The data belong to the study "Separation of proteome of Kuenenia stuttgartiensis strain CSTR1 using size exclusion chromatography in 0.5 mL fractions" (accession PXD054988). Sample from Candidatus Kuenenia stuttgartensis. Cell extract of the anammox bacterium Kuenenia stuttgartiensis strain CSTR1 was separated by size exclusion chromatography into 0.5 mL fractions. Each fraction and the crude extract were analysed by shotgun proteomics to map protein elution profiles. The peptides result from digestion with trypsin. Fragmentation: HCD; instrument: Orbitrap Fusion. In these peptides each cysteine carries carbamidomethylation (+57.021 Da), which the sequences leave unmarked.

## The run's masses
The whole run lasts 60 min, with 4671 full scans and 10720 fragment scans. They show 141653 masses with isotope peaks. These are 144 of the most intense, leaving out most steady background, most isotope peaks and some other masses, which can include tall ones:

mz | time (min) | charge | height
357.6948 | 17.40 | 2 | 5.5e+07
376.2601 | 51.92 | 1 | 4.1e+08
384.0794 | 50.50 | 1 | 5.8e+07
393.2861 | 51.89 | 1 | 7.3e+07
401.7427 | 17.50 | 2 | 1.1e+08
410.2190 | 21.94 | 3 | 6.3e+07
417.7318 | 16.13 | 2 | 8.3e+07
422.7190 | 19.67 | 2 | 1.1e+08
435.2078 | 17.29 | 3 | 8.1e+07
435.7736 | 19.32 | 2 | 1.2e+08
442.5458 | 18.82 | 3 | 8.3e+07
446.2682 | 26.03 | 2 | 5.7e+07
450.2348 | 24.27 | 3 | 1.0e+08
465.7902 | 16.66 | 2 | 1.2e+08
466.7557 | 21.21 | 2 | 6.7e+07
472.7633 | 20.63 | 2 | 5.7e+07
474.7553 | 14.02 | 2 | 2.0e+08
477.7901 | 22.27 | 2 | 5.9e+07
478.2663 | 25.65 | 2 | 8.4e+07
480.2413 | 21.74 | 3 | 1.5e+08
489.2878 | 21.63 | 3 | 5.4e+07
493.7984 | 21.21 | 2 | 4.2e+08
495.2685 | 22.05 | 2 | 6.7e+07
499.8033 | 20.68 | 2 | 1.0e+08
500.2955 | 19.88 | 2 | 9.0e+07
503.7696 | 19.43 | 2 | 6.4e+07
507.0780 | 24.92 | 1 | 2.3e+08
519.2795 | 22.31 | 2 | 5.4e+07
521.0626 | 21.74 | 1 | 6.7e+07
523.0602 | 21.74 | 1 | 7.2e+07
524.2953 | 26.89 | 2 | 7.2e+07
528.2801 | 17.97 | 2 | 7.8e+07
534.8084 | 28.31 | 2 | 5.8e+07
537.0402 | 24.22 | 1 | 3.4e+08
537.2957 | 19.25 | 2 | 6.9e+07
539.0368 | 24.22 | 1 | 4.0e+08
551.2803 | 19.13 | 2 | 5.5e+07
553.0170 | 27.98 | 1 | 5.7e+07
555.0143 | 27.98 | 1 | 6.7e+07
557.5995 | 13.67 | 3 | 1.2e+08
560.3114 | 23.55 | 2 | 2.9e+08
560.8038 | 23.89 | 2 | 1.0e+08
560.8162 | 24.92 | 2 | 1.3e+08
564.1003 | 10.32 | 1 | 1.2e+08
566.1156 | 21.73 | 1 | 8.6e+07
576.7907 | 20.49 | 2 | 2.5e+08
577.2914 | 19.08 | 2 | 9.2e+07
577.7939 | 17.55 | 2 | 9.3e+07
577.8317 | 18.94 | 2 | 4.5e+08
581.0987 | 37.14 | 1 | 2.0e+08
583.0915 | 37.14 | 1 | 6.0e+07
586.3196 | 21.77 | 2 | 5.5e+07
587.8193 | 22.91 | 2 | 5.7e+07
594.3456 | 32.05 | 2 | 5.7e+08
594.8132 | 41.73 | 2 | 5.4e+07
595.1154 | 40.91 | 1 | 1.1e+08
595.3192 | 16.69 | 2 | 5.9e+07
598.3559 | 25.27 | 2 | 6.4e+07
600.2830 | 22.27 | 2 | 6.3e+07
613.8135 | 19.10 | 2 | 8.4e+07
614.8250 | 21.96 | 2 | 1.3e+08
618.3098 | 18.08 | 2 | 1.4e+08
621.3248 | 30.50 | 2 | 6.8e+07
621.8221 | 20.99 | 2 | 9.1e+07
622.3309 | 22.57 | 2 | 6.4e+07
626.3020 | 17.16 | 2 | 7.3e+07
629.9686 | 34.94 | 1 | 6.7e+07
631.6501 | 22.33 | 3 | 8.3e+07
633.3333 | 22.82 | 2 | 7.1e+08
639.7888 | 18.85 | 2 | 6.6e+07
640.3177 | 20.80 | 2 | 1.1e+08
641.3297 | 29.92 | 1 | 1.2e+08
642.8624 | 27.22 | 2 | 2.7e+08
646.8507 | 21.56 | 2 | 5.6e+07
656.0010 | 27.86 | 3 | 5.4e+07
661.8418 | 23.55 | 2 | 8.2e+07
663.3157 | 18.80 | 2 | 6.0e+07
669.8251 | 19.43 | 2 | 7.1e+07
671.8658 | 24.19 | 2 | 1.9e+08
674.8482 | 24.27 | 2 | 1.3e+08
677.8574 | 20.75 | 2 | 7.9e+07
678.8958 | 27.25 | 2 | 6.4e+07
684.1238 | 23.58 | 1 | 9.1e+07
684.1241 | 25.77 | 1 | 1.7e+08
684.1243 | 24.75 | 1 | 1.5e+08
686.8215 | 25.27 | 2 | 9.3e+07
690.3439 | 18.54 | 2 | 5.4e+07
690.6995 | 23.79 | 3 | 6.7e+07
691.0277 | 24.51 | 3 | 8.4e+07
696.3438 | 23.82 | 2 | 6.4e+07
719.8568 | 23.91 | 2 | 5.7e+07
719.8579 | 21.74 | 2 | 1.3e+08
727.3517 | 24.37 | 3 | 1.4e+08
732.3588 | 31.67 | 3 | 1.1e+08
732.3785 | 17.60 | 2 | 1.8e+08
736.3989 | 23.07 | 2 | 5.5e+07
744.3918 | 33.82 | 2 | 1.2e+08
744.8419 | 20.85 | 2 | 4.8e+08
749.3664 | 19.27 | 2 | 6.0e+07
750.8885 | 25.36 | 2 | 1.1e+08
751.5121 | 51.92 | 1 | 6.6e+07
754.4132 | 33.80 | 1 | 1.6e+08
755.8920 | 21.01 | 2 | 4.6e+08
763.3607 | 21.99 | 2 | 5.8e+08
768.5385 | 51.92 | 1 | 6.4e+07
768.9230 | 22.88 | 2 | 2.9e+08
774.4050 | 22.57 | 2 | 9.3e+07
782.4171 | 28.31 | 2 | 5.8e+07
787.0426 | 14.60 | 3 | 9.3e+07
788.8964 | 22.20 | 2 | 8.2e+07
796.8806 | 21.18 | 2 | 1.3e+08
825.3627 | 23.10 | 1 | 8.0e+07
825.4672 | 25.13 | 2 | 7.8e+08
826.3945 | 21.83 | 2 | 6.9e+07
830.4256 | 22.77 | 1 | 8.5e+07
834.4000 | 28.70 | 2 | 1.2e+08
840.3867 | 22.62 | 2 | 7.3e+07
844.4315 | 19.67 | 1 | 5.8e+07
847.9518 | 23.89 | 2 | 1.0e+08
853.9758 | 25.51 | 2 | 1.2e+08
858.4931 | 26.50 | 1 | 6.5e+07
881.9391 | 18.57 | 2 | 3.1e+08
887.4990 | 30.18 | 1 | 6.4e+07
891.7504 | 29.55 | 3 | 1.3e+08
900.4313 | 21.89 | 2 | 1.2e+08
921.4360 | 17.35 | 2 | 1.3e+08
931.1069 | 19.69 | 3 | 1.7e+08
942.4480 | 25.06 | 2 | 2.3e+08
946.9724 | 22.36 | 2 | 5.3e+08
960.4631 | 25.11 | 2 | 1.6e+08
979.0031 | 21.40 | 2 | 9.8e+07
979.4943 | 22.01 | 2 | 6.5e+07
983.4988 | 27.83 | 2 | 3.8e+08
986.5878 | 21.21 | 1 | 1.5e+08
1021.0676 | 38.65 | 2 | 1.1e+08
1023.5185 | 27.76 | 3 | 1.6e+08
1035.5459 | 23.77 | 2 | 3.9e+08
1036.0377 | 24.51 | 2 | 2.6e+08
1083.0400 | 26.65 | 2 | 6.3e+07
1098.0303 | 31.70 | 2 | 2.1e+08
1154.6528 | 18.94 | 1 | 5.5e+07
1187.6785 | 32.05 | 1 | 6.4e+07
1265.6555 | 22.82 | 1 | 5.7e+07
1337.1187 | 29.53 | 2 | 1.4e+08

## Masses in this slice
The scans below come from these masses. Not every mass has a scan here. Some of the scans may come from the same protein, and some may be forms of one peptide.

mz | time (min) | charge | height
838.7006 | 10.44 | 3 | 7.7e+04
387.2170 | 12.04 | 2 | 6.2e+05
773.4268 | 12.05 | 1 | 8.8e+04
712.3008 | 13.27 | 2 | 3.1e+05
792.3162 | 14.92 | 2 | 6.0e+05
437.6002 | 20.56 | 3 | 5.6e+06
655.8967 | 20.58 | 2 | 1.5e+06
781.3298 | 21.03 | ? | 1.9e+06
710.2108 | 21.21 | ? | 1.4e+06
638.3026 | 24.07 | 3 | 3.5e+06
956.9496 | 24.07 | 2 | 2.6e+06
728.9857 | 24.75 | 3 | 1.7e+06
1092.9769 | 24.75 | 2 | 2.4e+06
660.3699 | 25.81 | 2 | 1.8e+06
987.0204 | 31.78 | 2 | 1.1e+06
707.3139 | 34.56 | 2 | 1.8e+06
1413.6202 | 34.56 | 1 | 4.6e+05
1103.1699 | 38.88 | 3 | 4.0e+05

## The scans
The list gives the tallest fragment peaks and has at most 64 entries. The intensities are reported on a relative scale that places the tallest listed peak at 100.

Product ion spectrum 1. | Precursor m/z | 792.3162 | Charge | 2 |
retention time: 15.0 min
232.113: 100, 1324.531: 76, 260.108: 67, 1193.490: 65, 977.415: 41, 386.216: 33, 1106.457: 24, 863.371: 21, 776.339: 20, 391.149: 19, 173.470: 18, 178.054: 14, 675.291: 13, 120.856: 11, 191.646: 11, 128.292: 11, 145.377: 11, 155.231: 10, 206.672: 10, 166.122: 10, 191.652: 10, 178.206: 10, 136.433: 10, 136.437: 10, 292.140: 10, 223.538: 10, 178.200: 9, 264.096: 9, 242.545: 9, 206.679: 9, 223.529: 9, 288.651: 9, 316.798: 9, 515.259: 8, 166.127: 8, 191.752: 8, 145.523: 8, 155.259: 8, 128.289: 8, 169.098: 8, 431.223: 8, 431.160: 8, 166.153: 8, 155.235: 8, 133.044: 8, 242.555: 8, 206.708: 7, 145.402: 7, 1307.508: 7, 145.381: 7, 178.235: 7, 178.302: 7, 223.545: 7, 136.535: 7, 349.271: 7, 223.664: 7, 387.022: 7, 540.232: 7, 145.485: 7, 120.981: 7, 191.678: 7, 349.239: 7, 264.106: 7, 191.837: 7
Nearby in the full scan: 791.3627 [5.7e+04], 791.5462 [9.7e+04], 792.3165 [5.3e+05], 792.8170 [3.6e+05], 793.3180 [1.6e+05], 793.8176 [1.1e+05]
Proposed peptide: CVMSENSTCEPNR 99%
Ion assignments: 133.044 -> a1, 232.113 -> a2, 260.108 -> b2, 386.216 -> y3, 391.149 -> b3, 515.259 -> y4, 675.291 -> y5, 776.339 -> y6, 863.371 -> y7, 977.415 -> y8, 1106.457 -> y9, 1193.490 -> y10, 1307.508 -> y11-NH3, 1324.531 -> y11

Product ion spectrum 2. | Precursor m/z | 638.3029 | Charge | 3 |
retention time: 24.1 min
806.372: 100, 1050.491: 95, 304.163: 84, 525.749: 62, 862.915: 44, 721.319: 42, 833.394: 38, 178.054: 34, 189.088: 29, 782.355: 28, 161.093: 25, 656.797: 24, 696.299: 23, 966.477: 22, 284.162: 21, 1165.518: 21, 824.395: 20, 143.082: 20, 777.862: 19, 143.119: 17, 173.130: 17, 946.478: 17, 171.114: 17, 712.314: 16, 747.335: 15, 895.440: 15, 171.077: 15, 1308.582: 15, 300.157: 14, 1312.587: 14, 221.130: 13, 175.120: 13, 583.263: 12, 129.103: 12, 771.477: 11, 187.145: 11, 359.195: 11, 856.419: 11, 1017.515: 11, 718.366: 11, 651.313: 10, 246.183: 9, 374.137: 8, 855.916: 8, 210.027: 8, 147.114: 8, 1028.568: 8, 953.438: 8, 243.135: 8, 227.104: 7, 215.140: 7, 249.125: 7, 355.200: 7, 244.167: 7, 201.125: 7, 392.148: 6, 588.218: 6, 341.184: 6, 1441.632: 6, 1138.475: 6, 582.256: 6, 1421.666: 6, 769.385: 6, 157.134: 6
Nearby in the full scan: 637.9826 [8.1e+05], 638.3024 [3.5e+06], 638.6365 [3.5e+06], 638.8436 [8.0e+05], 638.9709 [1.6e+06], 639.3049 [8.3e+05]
Proposed peptide: STLGIEFDPEKNYDER 99%
Ion assignments: 143.119 -> LG-CO internal, 161.093 -> a2, 171.077 -> b2-H2O, 171.114 -> LG internal, 175.120 -> y1, 187.145 -> TL-CO internal, 189.088 -> b2, 215.140 -> TL internal, 227.104 -> PE internal, 243.135 -> IE internal, 284.162 -> b3-H2O, 300.157 -> GIE internal, 304.163 -> y2, 341.184 -> b4-H2O, 355.200 -> PEK internal, 359.195 -> b4, 374.137 -> EFD-H2O internal, 392.148 -> EFD internal, 525.749 -> y8^2, 582.256 -> y4, 583.263 -> y9^2, 656.797 -> y10^2, 696.299 -> y5, 712.314 -> y11-H2O^2, 721.319 -> y11^2, 747.335 -> PEKNYD internal, 777.862 -> y12^2, 806.372 -> y13^2, 824.395 -> y6, 862.915 -> y14^2, 953.438 -> y7, 1050.491 -> y8, 1165.518 -> y9, 1312.587 -> y10, 1441.632 -> y11

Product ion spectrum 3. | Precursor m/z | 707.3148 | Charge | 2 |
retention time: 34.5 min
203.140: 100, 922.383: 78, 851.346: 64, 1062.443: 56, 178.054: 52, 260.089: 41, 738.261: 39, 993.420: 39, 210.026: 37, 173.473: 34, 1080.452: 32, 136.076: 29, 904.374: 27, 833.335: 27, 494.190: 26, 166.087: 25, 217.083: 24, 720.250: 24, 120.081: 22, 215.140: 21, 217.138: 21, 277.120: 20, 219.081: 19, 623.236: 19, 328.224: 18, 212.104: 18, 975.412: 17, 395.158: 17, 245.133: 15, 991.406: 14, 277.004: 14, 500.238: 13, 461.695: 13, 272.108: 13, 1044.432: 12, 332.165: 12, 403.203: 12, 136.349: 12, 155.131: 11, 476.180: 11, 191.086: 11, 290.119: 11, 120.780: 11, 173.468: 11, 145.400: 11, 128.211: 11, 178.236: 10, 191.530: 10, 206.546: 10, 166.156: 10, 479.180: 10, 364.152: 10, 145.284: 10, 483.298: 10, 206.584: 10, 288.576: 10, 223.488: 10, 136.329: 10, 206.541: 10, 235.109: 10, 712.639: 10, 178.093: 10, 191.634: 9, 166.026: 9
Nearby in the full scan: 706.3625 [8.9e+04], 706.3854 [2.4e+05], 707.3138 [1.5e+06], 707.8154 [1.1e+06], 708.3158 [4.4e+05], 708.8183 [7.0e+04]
Proposed peptide: SGDYAEDLAASMLA 99%
Ion assignments: 136.076 -> imm. Y, 191.086 -> SM-CO internal, 203.140 -> y2, 217.138 -> ML-CO internal, 219.081 -> SM internal, 235.109 -> YA internal, 245.133 -> ML internal, 260.089 -> b3, 272.108 -> ASM-H2O internal, 290.119 -> ASM internal, 332.165 -> SML internal, 364.152 -> YAE internal, 403.203 -> y4-H2O, 476.180 -> b5-H2O, 479.180 -> DYAE internal, 494.190 -> b5, 623.236 -> b6, 720.250 -> b7-H2O, 738.261 -> b7, 833.335 -> b8-H2O, 851.346 -> b8, 904.374 -> b9-H2O, 922.383 -> b9, 975.412 -> b10-H2O, 993.420 -> b10, 1062.443 -> b11-H2O, 1080.452 -> b11

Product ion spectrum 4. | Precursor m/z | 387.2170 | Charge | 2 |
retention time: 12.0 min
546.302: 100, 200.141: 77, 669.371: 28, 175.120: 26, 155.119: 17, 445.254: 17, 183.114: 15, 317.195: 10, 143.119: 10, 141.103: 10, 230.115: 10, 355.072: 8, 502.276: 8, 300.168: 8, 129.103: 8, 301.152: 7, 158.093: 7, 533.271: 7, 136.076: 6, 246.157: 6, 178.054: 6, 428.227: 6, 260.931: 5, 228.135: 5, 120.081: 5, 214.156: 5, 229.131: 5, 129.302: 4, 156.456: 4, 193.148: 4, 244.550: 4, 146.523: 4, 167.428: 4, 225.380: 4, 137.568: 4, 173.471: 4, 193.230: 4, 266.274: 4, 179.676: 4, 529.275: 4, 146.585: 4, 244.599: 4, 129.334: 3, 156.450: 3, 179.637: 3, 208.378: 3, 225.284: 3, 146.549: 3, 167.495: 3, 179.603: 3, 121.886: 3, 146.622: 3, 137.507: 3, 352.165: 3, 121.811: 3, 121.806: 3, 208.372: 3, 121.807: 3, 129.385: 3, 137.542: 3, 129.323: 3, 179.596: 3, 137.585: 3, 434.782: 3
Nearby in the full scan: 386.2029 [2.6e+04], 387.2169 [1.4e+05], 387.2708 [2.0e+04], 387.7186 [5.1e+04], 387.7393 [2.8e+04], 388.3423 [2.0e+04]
Proposed peptide: NITQAAR 98%
Ion assignments: 158.093 -> y1-NH3, 175.120 -> y1, 200.141 -> a2, 228.135 -> b2, 229.131 -> y2-NH3, 230.115 -> TQ internal, 246.157 -> y2, 300.168 -> y3-NH3, 301.152 -> TQA internal, 317.195 -> y3, 428.227 -> y4-NH3, 445.254 -> y4, 529.275 -> y5-NH3, 546.302 -> y5

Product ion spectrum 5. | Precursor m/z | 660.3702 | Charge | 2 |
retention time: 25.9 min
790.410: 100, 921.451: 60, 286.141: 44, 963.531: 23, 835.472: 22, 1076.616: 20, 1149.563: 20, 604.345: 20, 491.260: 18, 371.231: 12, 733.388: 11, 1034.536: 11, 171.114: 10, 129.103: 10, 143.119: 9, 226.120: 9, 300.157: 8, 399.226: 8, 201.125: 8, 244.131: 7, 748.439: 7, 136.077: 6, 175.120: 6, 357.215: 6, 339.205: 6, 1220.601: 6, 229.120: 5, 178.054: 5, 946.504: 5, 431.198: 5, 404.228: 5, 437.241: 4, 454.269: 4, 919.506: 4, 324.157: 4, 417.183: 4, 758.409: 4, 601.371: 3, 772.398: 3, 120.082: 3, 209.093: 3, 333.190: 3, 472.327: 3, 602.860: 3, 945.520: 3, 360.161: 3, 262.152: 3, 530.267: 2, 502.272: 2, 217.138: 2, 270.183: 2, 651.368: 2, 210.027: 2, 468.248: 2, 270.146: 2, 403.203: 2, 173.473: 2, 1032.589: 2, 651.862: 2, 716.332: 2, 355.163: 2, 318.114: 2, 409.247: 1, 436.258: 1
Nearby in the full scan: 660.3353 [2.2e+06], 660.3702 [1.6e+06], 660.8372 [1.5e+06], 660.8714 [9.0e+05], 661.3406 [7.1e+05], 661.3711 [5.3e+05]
Proposed peptide: DKLQSFELALR 99%
Ion assignments: 120.082 -> imm. F, 175.120 -> y1, 226.120 -> b2-H2O, 244.131 -> b2, 339.205 -> b3-H2O, 357.215 -> b3, 468.248 -> b4-NH3, 472.327 -> y4, 601.371 -> y5, 602.860 -> y10^2, 651.368 -> prec-H2O^2, 651.862 -> prec-NH3^2, 748.439 -> y6, 835.472 -> y7, 945.520 -> y8-H2O, 946.504 -> y8-NH3, 963.531 -> y8, 1076.616 -> y9
Looks chimeric with: VADLMGEISAASR (2+, m/z 660.34): 171.114 -> b2, 262.152 -> y2, 286.141 -> b3, 333.190 -> y3, 399.226 -> b4, 404.228 -> y4, 491.260 -> y5, 530.267 -> b5, 604.345 -> y6, 716.332 -> b7, 733.388 -> y7, 790.410 -> y8, 921.451 -> y9, 1034.536 -> y10, 1149.563 -> y11, 1220.601 -> y12

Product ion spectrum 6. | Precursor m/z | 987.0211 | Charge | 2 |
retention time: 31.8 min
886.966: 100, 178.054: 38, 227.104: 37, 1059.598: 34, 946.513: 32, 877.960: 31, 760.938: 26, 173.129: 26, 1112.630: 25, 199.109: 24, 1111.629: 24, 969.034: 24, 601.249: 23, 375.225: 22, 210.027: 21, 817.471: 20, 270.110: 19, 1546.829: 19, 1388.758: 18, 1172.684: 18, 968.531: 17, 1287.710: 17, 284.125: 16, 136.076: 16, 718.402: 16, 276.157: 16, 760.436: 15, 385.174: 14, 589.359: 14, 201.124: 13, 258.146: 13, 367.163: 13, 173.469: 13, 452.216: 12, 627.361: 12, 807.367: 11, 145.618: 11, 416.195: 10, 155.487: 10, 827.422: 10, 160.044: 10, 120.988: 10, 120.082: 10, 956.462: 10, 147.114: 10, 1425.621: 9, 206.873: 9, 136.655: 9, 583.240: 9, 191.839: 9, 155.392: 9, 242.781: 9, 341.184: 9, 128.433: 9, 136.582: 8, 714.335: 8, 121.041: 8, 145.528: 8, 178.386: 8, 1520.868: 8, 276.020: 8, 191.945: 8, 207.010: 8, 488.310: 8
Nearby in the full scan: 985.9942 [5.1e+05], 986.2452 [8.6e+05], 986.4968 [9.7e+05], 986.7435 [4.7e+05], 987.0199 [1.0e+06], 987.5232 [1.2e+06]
Proposed peptide: SLPEGTTDLLEVETIVEK 99%
Ion assignments: 147.114 -> y1, 173.129 -> a2, 199.109 -> PE-CO internal, 201.124 -> b2, 227.104 -> PE internal, 258.146 -> y2-H2O, 276.157 -> y2, 284.125 -> PEG internal, 375.225 -> y3, 385.174 -> PEGT internal, 488.310 -> y4, 589.359 -> y5, 601.249 -> PEGTTD internal, 718.402 -> y6, 817.471 -> y7, 877.960 -> y16-H2O^2, 886.966 -> y16^2, 946.513 -> y8, 1059.598 -> y9, 1172.684 -> y10, 1287.710 -> y11, 1388.758 -> y12, 1546.829 -> y14

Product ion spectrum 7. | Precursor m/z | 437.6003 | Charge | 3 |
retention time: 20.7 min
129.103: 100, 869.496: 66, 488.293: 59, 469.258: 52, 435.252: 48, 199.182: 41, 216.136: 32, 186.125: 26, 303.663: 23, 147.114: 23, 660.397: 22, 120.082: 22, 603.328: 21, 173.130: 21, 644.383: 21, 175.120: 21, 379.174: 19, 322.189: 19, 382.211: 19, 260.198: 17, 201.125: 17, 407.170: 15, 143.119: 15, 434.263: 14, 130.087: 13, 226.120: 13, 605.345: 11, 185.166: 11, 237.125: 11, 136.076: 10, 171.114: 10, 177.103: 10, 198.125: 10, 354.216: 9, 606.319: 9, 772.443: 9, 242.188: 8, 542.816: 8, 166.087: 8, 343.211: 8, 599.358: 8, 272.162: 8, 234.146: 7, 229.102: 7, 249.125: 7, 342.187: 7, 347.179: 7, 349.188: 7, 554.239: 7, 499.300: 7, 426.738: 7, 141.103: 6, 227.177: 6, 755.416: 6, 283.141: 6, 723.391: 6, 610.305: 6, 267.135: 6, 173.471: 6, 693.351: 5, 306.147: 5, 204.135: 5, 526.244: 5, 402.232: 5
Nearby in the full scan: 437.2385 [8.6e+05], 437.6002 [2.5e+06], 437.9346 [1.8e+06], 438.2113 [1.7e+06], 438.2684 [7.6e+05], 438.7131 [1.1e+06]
Proposed peptide: IISKPQGVPMLK 99%
Ion assignments: 129.103 -> y1-H2O, 130.087 -> y1-NH3, 147.114 -> y1, 199.182 -> a2, 227.177 -> b2, 242.188 -> y2-H2O, 260.198 -> y2, 283.141 -> PQG internal, 342.187 -> PML internal, 354.216 -> KPQ internal, 382.211 -> PQGV internal, 426.738 -> y8-NH3^2, 435.252 -> y8^2, 488.293 -> y4, 499.300 -> y9^2, 542.816 -> y10^2, 599.358 -> y11^2, 610.305 -> PQGVPM internal, 644.383 -> y6, 755.416 -> y7-NH3, 772.443 -> y7, 869.496 -> y8

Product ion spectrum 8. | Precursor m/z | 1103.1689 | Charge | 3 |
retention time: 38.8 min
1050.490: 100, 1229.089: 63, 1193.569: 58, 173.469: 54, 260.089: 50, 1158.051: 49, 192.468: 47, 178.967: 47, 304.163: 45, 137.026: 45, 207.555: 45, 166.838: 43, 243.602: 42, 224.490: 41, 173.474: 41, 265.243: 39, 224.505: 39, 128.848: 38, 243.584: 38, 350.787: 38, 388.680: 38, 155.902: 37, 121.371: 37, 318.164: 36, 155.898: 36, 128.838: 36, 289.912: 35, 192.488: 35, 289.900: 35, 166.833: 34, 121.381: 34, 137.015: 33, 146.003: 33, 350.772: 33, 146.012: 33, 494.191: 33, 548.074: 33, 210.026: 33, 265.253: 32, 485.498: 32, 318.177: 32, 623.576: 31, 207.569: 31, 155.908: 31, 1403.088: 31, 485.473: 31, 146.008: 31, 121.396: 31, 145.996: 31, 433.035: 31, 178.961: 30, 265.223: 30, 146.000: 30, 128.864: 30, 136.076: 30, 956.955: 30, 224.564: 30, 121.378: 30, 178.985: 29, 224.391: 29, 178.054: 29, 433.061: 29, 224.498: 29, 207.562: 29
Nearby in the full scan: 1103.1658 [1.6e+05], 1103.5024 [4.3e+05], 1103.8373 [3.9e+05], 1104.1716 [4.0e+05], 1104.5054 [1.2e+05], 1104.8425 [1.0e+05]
Proposed peptide: SGDYAEDLAASMLASTLGIEFDPEKNYDER 90%
Ion assignments: 136.076 -> imm. Y, 260.089 -> b3, 304.163 -> y2, 494.191 -> b5, 956.955 -> y16^2, 1050.490 -> y8, 1158.051 -> y20^2, 1193.569 -> y21^2, 1229.089 -> y22^2

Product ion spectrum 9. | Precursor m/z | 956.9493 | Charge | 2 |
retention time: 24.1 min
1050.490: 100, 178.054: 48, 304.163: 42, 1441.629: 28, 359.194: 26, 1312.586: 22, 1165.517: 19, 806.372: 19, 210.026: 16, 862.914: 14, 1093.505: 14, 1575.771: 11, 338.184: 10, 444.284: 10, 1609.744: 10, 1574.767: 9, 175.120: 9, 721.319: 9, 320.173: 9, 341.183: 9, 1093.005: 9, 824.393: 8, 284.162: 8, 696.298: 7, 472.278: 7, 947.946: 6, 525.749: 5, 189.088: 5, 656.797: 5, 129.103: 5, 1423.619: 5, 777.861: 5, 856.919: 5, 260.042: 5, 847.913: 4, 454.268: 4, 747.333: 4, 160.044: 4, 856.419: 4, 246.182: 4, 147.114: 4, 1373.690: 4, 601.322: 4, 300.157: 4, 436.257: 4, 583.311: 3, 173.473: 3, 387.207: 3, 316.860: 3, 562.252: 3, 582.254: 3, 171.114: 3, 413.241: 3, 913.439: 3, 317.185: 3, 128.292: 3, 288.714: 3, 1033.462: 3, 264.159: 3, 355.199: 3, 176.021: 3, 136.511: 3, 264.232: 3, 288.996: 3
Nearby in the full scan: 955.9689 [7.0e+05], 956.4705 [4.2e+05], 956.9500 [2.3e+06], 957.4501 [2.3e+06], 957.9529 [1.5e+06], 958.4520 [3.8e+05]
The same neutral mass as scan 2, at another charge and at about the same time. Shared peaks include scan 2's y9, y10, y10^2, y11, y11^2, y12^2, y13^2 and y14^2.
Proposed peptide: STLGIEFDPEKNYDER 99%
Ion assignments: 171.114 -> LG internal, 175.120 -> y1, 189.088 -> b2, 284.162 -> b3-H2O, 300.157 -> GIE internal, 304.163 -> y2, 341.183 -> b4-H2O, 355.199 -> PEK internal, 359.194 -> b4, 413.241 -> LGIE internal, 444.284 -> a5, 454.268 -> b5-H2O, 472.278 -> b5, 525.749 -> y8^2, 582.254 -> y4, 583.311 -> b6-H2O, 601.322 -> b6, 656.797 -> y10^2, 696.298 -> y5, 721.319 -> y11^2, 747.333 -> PEKNYD internal, 777.861 -> y12^2, 806.372 -> y13^2, 824.393 -> y6, 862.914 -> y14^2, 913.439 -> y15^2, 947.946 -> prec-H2O^2, 1033.462 -> y8-NH3, 1050.490 -> y8, 1165.517 -> y9, 1312.586 -> y10, 1423.619 -> y11-H2O, 1441.629 -> y11, 1609.744 -> b14

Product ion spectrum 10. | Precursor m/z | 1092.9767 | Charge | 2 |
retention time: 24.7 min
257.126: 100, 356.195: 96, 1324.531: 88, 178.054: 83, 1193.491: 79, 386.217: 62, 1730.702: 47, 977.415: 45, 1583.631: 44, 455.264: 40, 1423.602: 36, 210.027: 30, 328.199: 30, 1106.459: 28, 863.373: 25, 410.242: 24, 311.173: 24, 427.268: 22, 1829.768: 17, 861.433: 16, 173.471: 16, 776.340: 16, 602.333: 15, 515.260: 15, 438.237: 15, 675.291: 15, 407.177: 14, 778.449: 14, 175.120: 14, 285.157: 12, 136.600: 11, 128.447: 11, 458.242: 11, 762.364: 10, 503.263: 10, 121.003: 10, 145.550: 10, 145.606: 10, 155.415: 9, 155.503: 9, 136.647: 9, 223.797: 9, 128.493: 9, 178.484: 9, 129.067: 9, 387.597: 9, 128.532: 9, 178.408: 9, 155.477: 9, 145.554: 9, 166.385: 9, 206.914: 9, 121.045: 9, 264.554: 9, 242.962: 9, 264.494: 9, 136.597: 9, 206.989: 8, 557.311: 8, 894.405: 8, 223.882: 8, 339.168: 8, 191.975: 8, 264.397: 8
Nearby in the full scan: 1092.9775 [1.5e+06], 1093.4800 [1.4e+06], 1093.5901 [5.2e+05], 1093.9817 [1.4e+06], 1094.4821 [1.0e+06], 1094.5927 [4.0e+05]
Relative to scan 1, the neutral mass is about 601.32 Da heavier. Recurring here: that scan's y4, y5, y6, y7, y8, y9, y10 and y11. Shifted by that mass: that scan's b2 to 861.433 (b8 here).
Proposed peptide: AGQVVFCVMSENSTCEPNR 99%
Ion assignments: 129.067 -> b2, 175.120 -> y1, 257.126 -> b3, 285.157 -> GQV internal, 328.199 -> a4, 339.168 -> b4-NH3, 356.195 -> b4, 386.217 -> y3, 407.177 -> VFC internal, 427.268 -> a5, 438.237 -> b5-NH3, 455.264 -> b5, 515.260 -> y4, 602.333 -> b6, 675.291 -> y5, 762.364 -> b7, 776.340 -> y6, 861.433 -> b8, 863.373 -> y7, 977.415 -> y8, 1106.459 -> y9, 1193.491 -> y10, 1324.531 -> y11, 1423.602 -> y12, 1583.631 -> y13, 1730.702 -> y14, 1829.768 -> y15

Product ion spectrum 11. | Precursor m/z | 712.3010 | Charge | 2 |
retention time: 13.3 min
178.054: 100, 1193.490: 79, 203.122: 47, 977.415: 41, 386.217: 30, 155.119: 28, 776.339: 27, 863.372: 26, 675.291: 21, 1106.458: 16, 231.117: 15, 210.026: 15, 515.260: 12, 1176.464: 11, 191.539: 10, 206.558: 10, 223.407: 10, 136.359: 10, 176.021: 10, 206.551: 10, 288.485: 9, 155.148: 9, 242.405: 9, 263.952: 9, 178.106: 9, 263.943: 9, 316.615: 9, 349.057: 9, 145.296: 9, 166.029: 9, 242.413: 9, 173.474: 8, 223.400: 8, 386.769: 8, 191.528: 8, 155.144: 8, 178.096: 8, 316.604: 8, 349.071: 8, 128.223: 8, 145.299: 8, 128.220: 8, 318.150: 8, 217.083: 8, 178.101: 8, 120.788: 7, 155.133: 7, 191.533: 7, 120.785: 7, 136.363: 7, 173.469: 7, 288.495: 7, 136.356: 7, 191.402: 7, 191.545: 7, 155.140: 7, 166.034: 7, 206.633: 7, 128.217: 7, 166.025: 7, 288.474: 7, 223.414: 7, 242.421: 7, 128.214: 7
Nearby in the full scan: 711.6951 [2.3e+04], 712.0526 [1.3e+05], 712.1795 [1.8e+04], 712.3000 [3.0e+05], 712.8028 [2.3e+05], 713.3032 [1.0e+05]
Against scan 1, the neutral mass is about 160.03 Da lighter. The peaks in common include scan 1's y3, y4, y5, y6, y7, y8, y9 and y10. Moved by the same mass: that scan's b3 to 231.117 (b2 here).
Proposed peptide: VMSENSTCEPNR 99%
Ion assignments: 203.122 -> a2, 231.117 -> b2, 318.150 -> b3, 386.217 -> y3, 515.260 -> y4, 675.291 -> y5, 776.339 -> y6, 863.372 -> y7, 977.415 -> y8, 1106.458 -> y9, 1176.464 -> y10-NH3, 1193.490 -> y10

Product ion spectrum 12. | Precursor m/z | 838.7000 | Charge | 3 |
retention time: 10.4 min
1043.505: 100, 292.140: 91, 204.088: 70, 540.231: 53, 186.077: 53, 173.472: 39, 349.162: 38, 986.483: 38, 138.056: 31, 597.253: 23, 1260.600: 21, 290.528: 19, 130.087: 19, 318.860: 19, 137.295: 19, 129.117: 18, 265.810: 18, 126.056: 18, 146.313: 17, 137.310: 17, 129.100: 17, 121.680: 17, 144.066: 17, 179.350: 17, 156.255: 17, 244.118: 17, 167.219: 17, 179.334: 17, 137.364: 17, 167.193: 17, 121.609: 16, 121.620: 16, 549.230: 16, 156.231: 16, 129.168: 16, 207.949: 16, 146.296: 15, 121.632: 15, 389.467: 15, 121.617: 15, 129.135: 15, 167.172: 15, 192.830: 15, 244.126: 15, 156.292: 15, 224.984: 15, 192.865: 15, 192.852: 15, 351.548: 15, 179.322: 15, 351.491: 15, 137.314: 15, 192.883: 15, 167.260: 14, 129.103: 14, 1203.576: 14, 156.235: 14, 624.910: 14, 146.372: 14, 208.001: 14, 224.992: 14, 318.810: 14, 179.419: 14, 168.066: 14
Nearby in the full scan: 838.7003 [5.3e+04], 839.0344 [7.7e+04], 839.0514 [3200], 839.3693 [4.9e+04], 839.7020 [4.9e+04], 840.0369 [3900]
Proposed peptide: none found

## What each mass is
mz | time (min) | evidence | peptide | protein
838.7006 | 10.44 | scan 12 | unlabelled | -
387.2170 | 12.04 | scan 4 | NITQAAR | speA
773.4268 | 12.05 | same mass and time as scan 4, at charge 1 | NITQAAR | speA
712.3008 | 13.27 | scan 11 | VMSENSTCEPNR | speA
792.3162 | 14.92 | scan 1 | CVMSENSTCEPNR | speA
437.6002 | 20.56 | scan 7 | IISKPQGVPMLK | speA
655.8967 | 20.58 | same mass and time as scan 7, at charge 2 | IISKPQGVPMLK | speA
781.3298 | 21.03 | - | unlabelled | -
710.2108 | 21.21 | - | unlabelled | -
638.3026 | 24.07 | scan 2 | STLGIEFDPEKNYDER | speA
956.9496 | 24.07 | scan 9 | STLGIEFDPEKNYDER | speA
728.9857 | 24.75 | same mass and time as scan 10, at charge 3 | AGQVVFCVMSENSTCEPNR | speA
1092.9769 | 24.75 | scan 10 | AGQVVFCVMSENSTCEPNR | speA
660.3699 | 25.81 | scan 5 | DKLQSFELALR | speA
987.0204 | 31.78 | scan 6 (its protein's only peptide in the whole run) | SLPEGTTDLLEVETIVEK | Universal stress protein (Q1PZP3) (rests on one peptide)
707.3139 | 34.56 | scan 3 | SGDYAEDLAASMLA | speA
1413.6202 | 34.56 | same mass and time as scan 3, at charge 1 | SGDYAEDLAASMLA | speA
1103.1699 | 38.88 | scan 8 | SGDYAEDLAASMLASTLGIEFDPEKNYDER | speA

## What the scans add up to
- Scans 1, 2, 3, 4, 5, 7, 8, 9, 10 and 11: 9 peptides of Pyruvoyl-dependent arginine decarboxylase AaxB (speA, Q1PZS9, Kuenenia stuttgartiensis). These scans cover residues 68-78, 100-130, 162-191 and 206-212 of its 230 residues.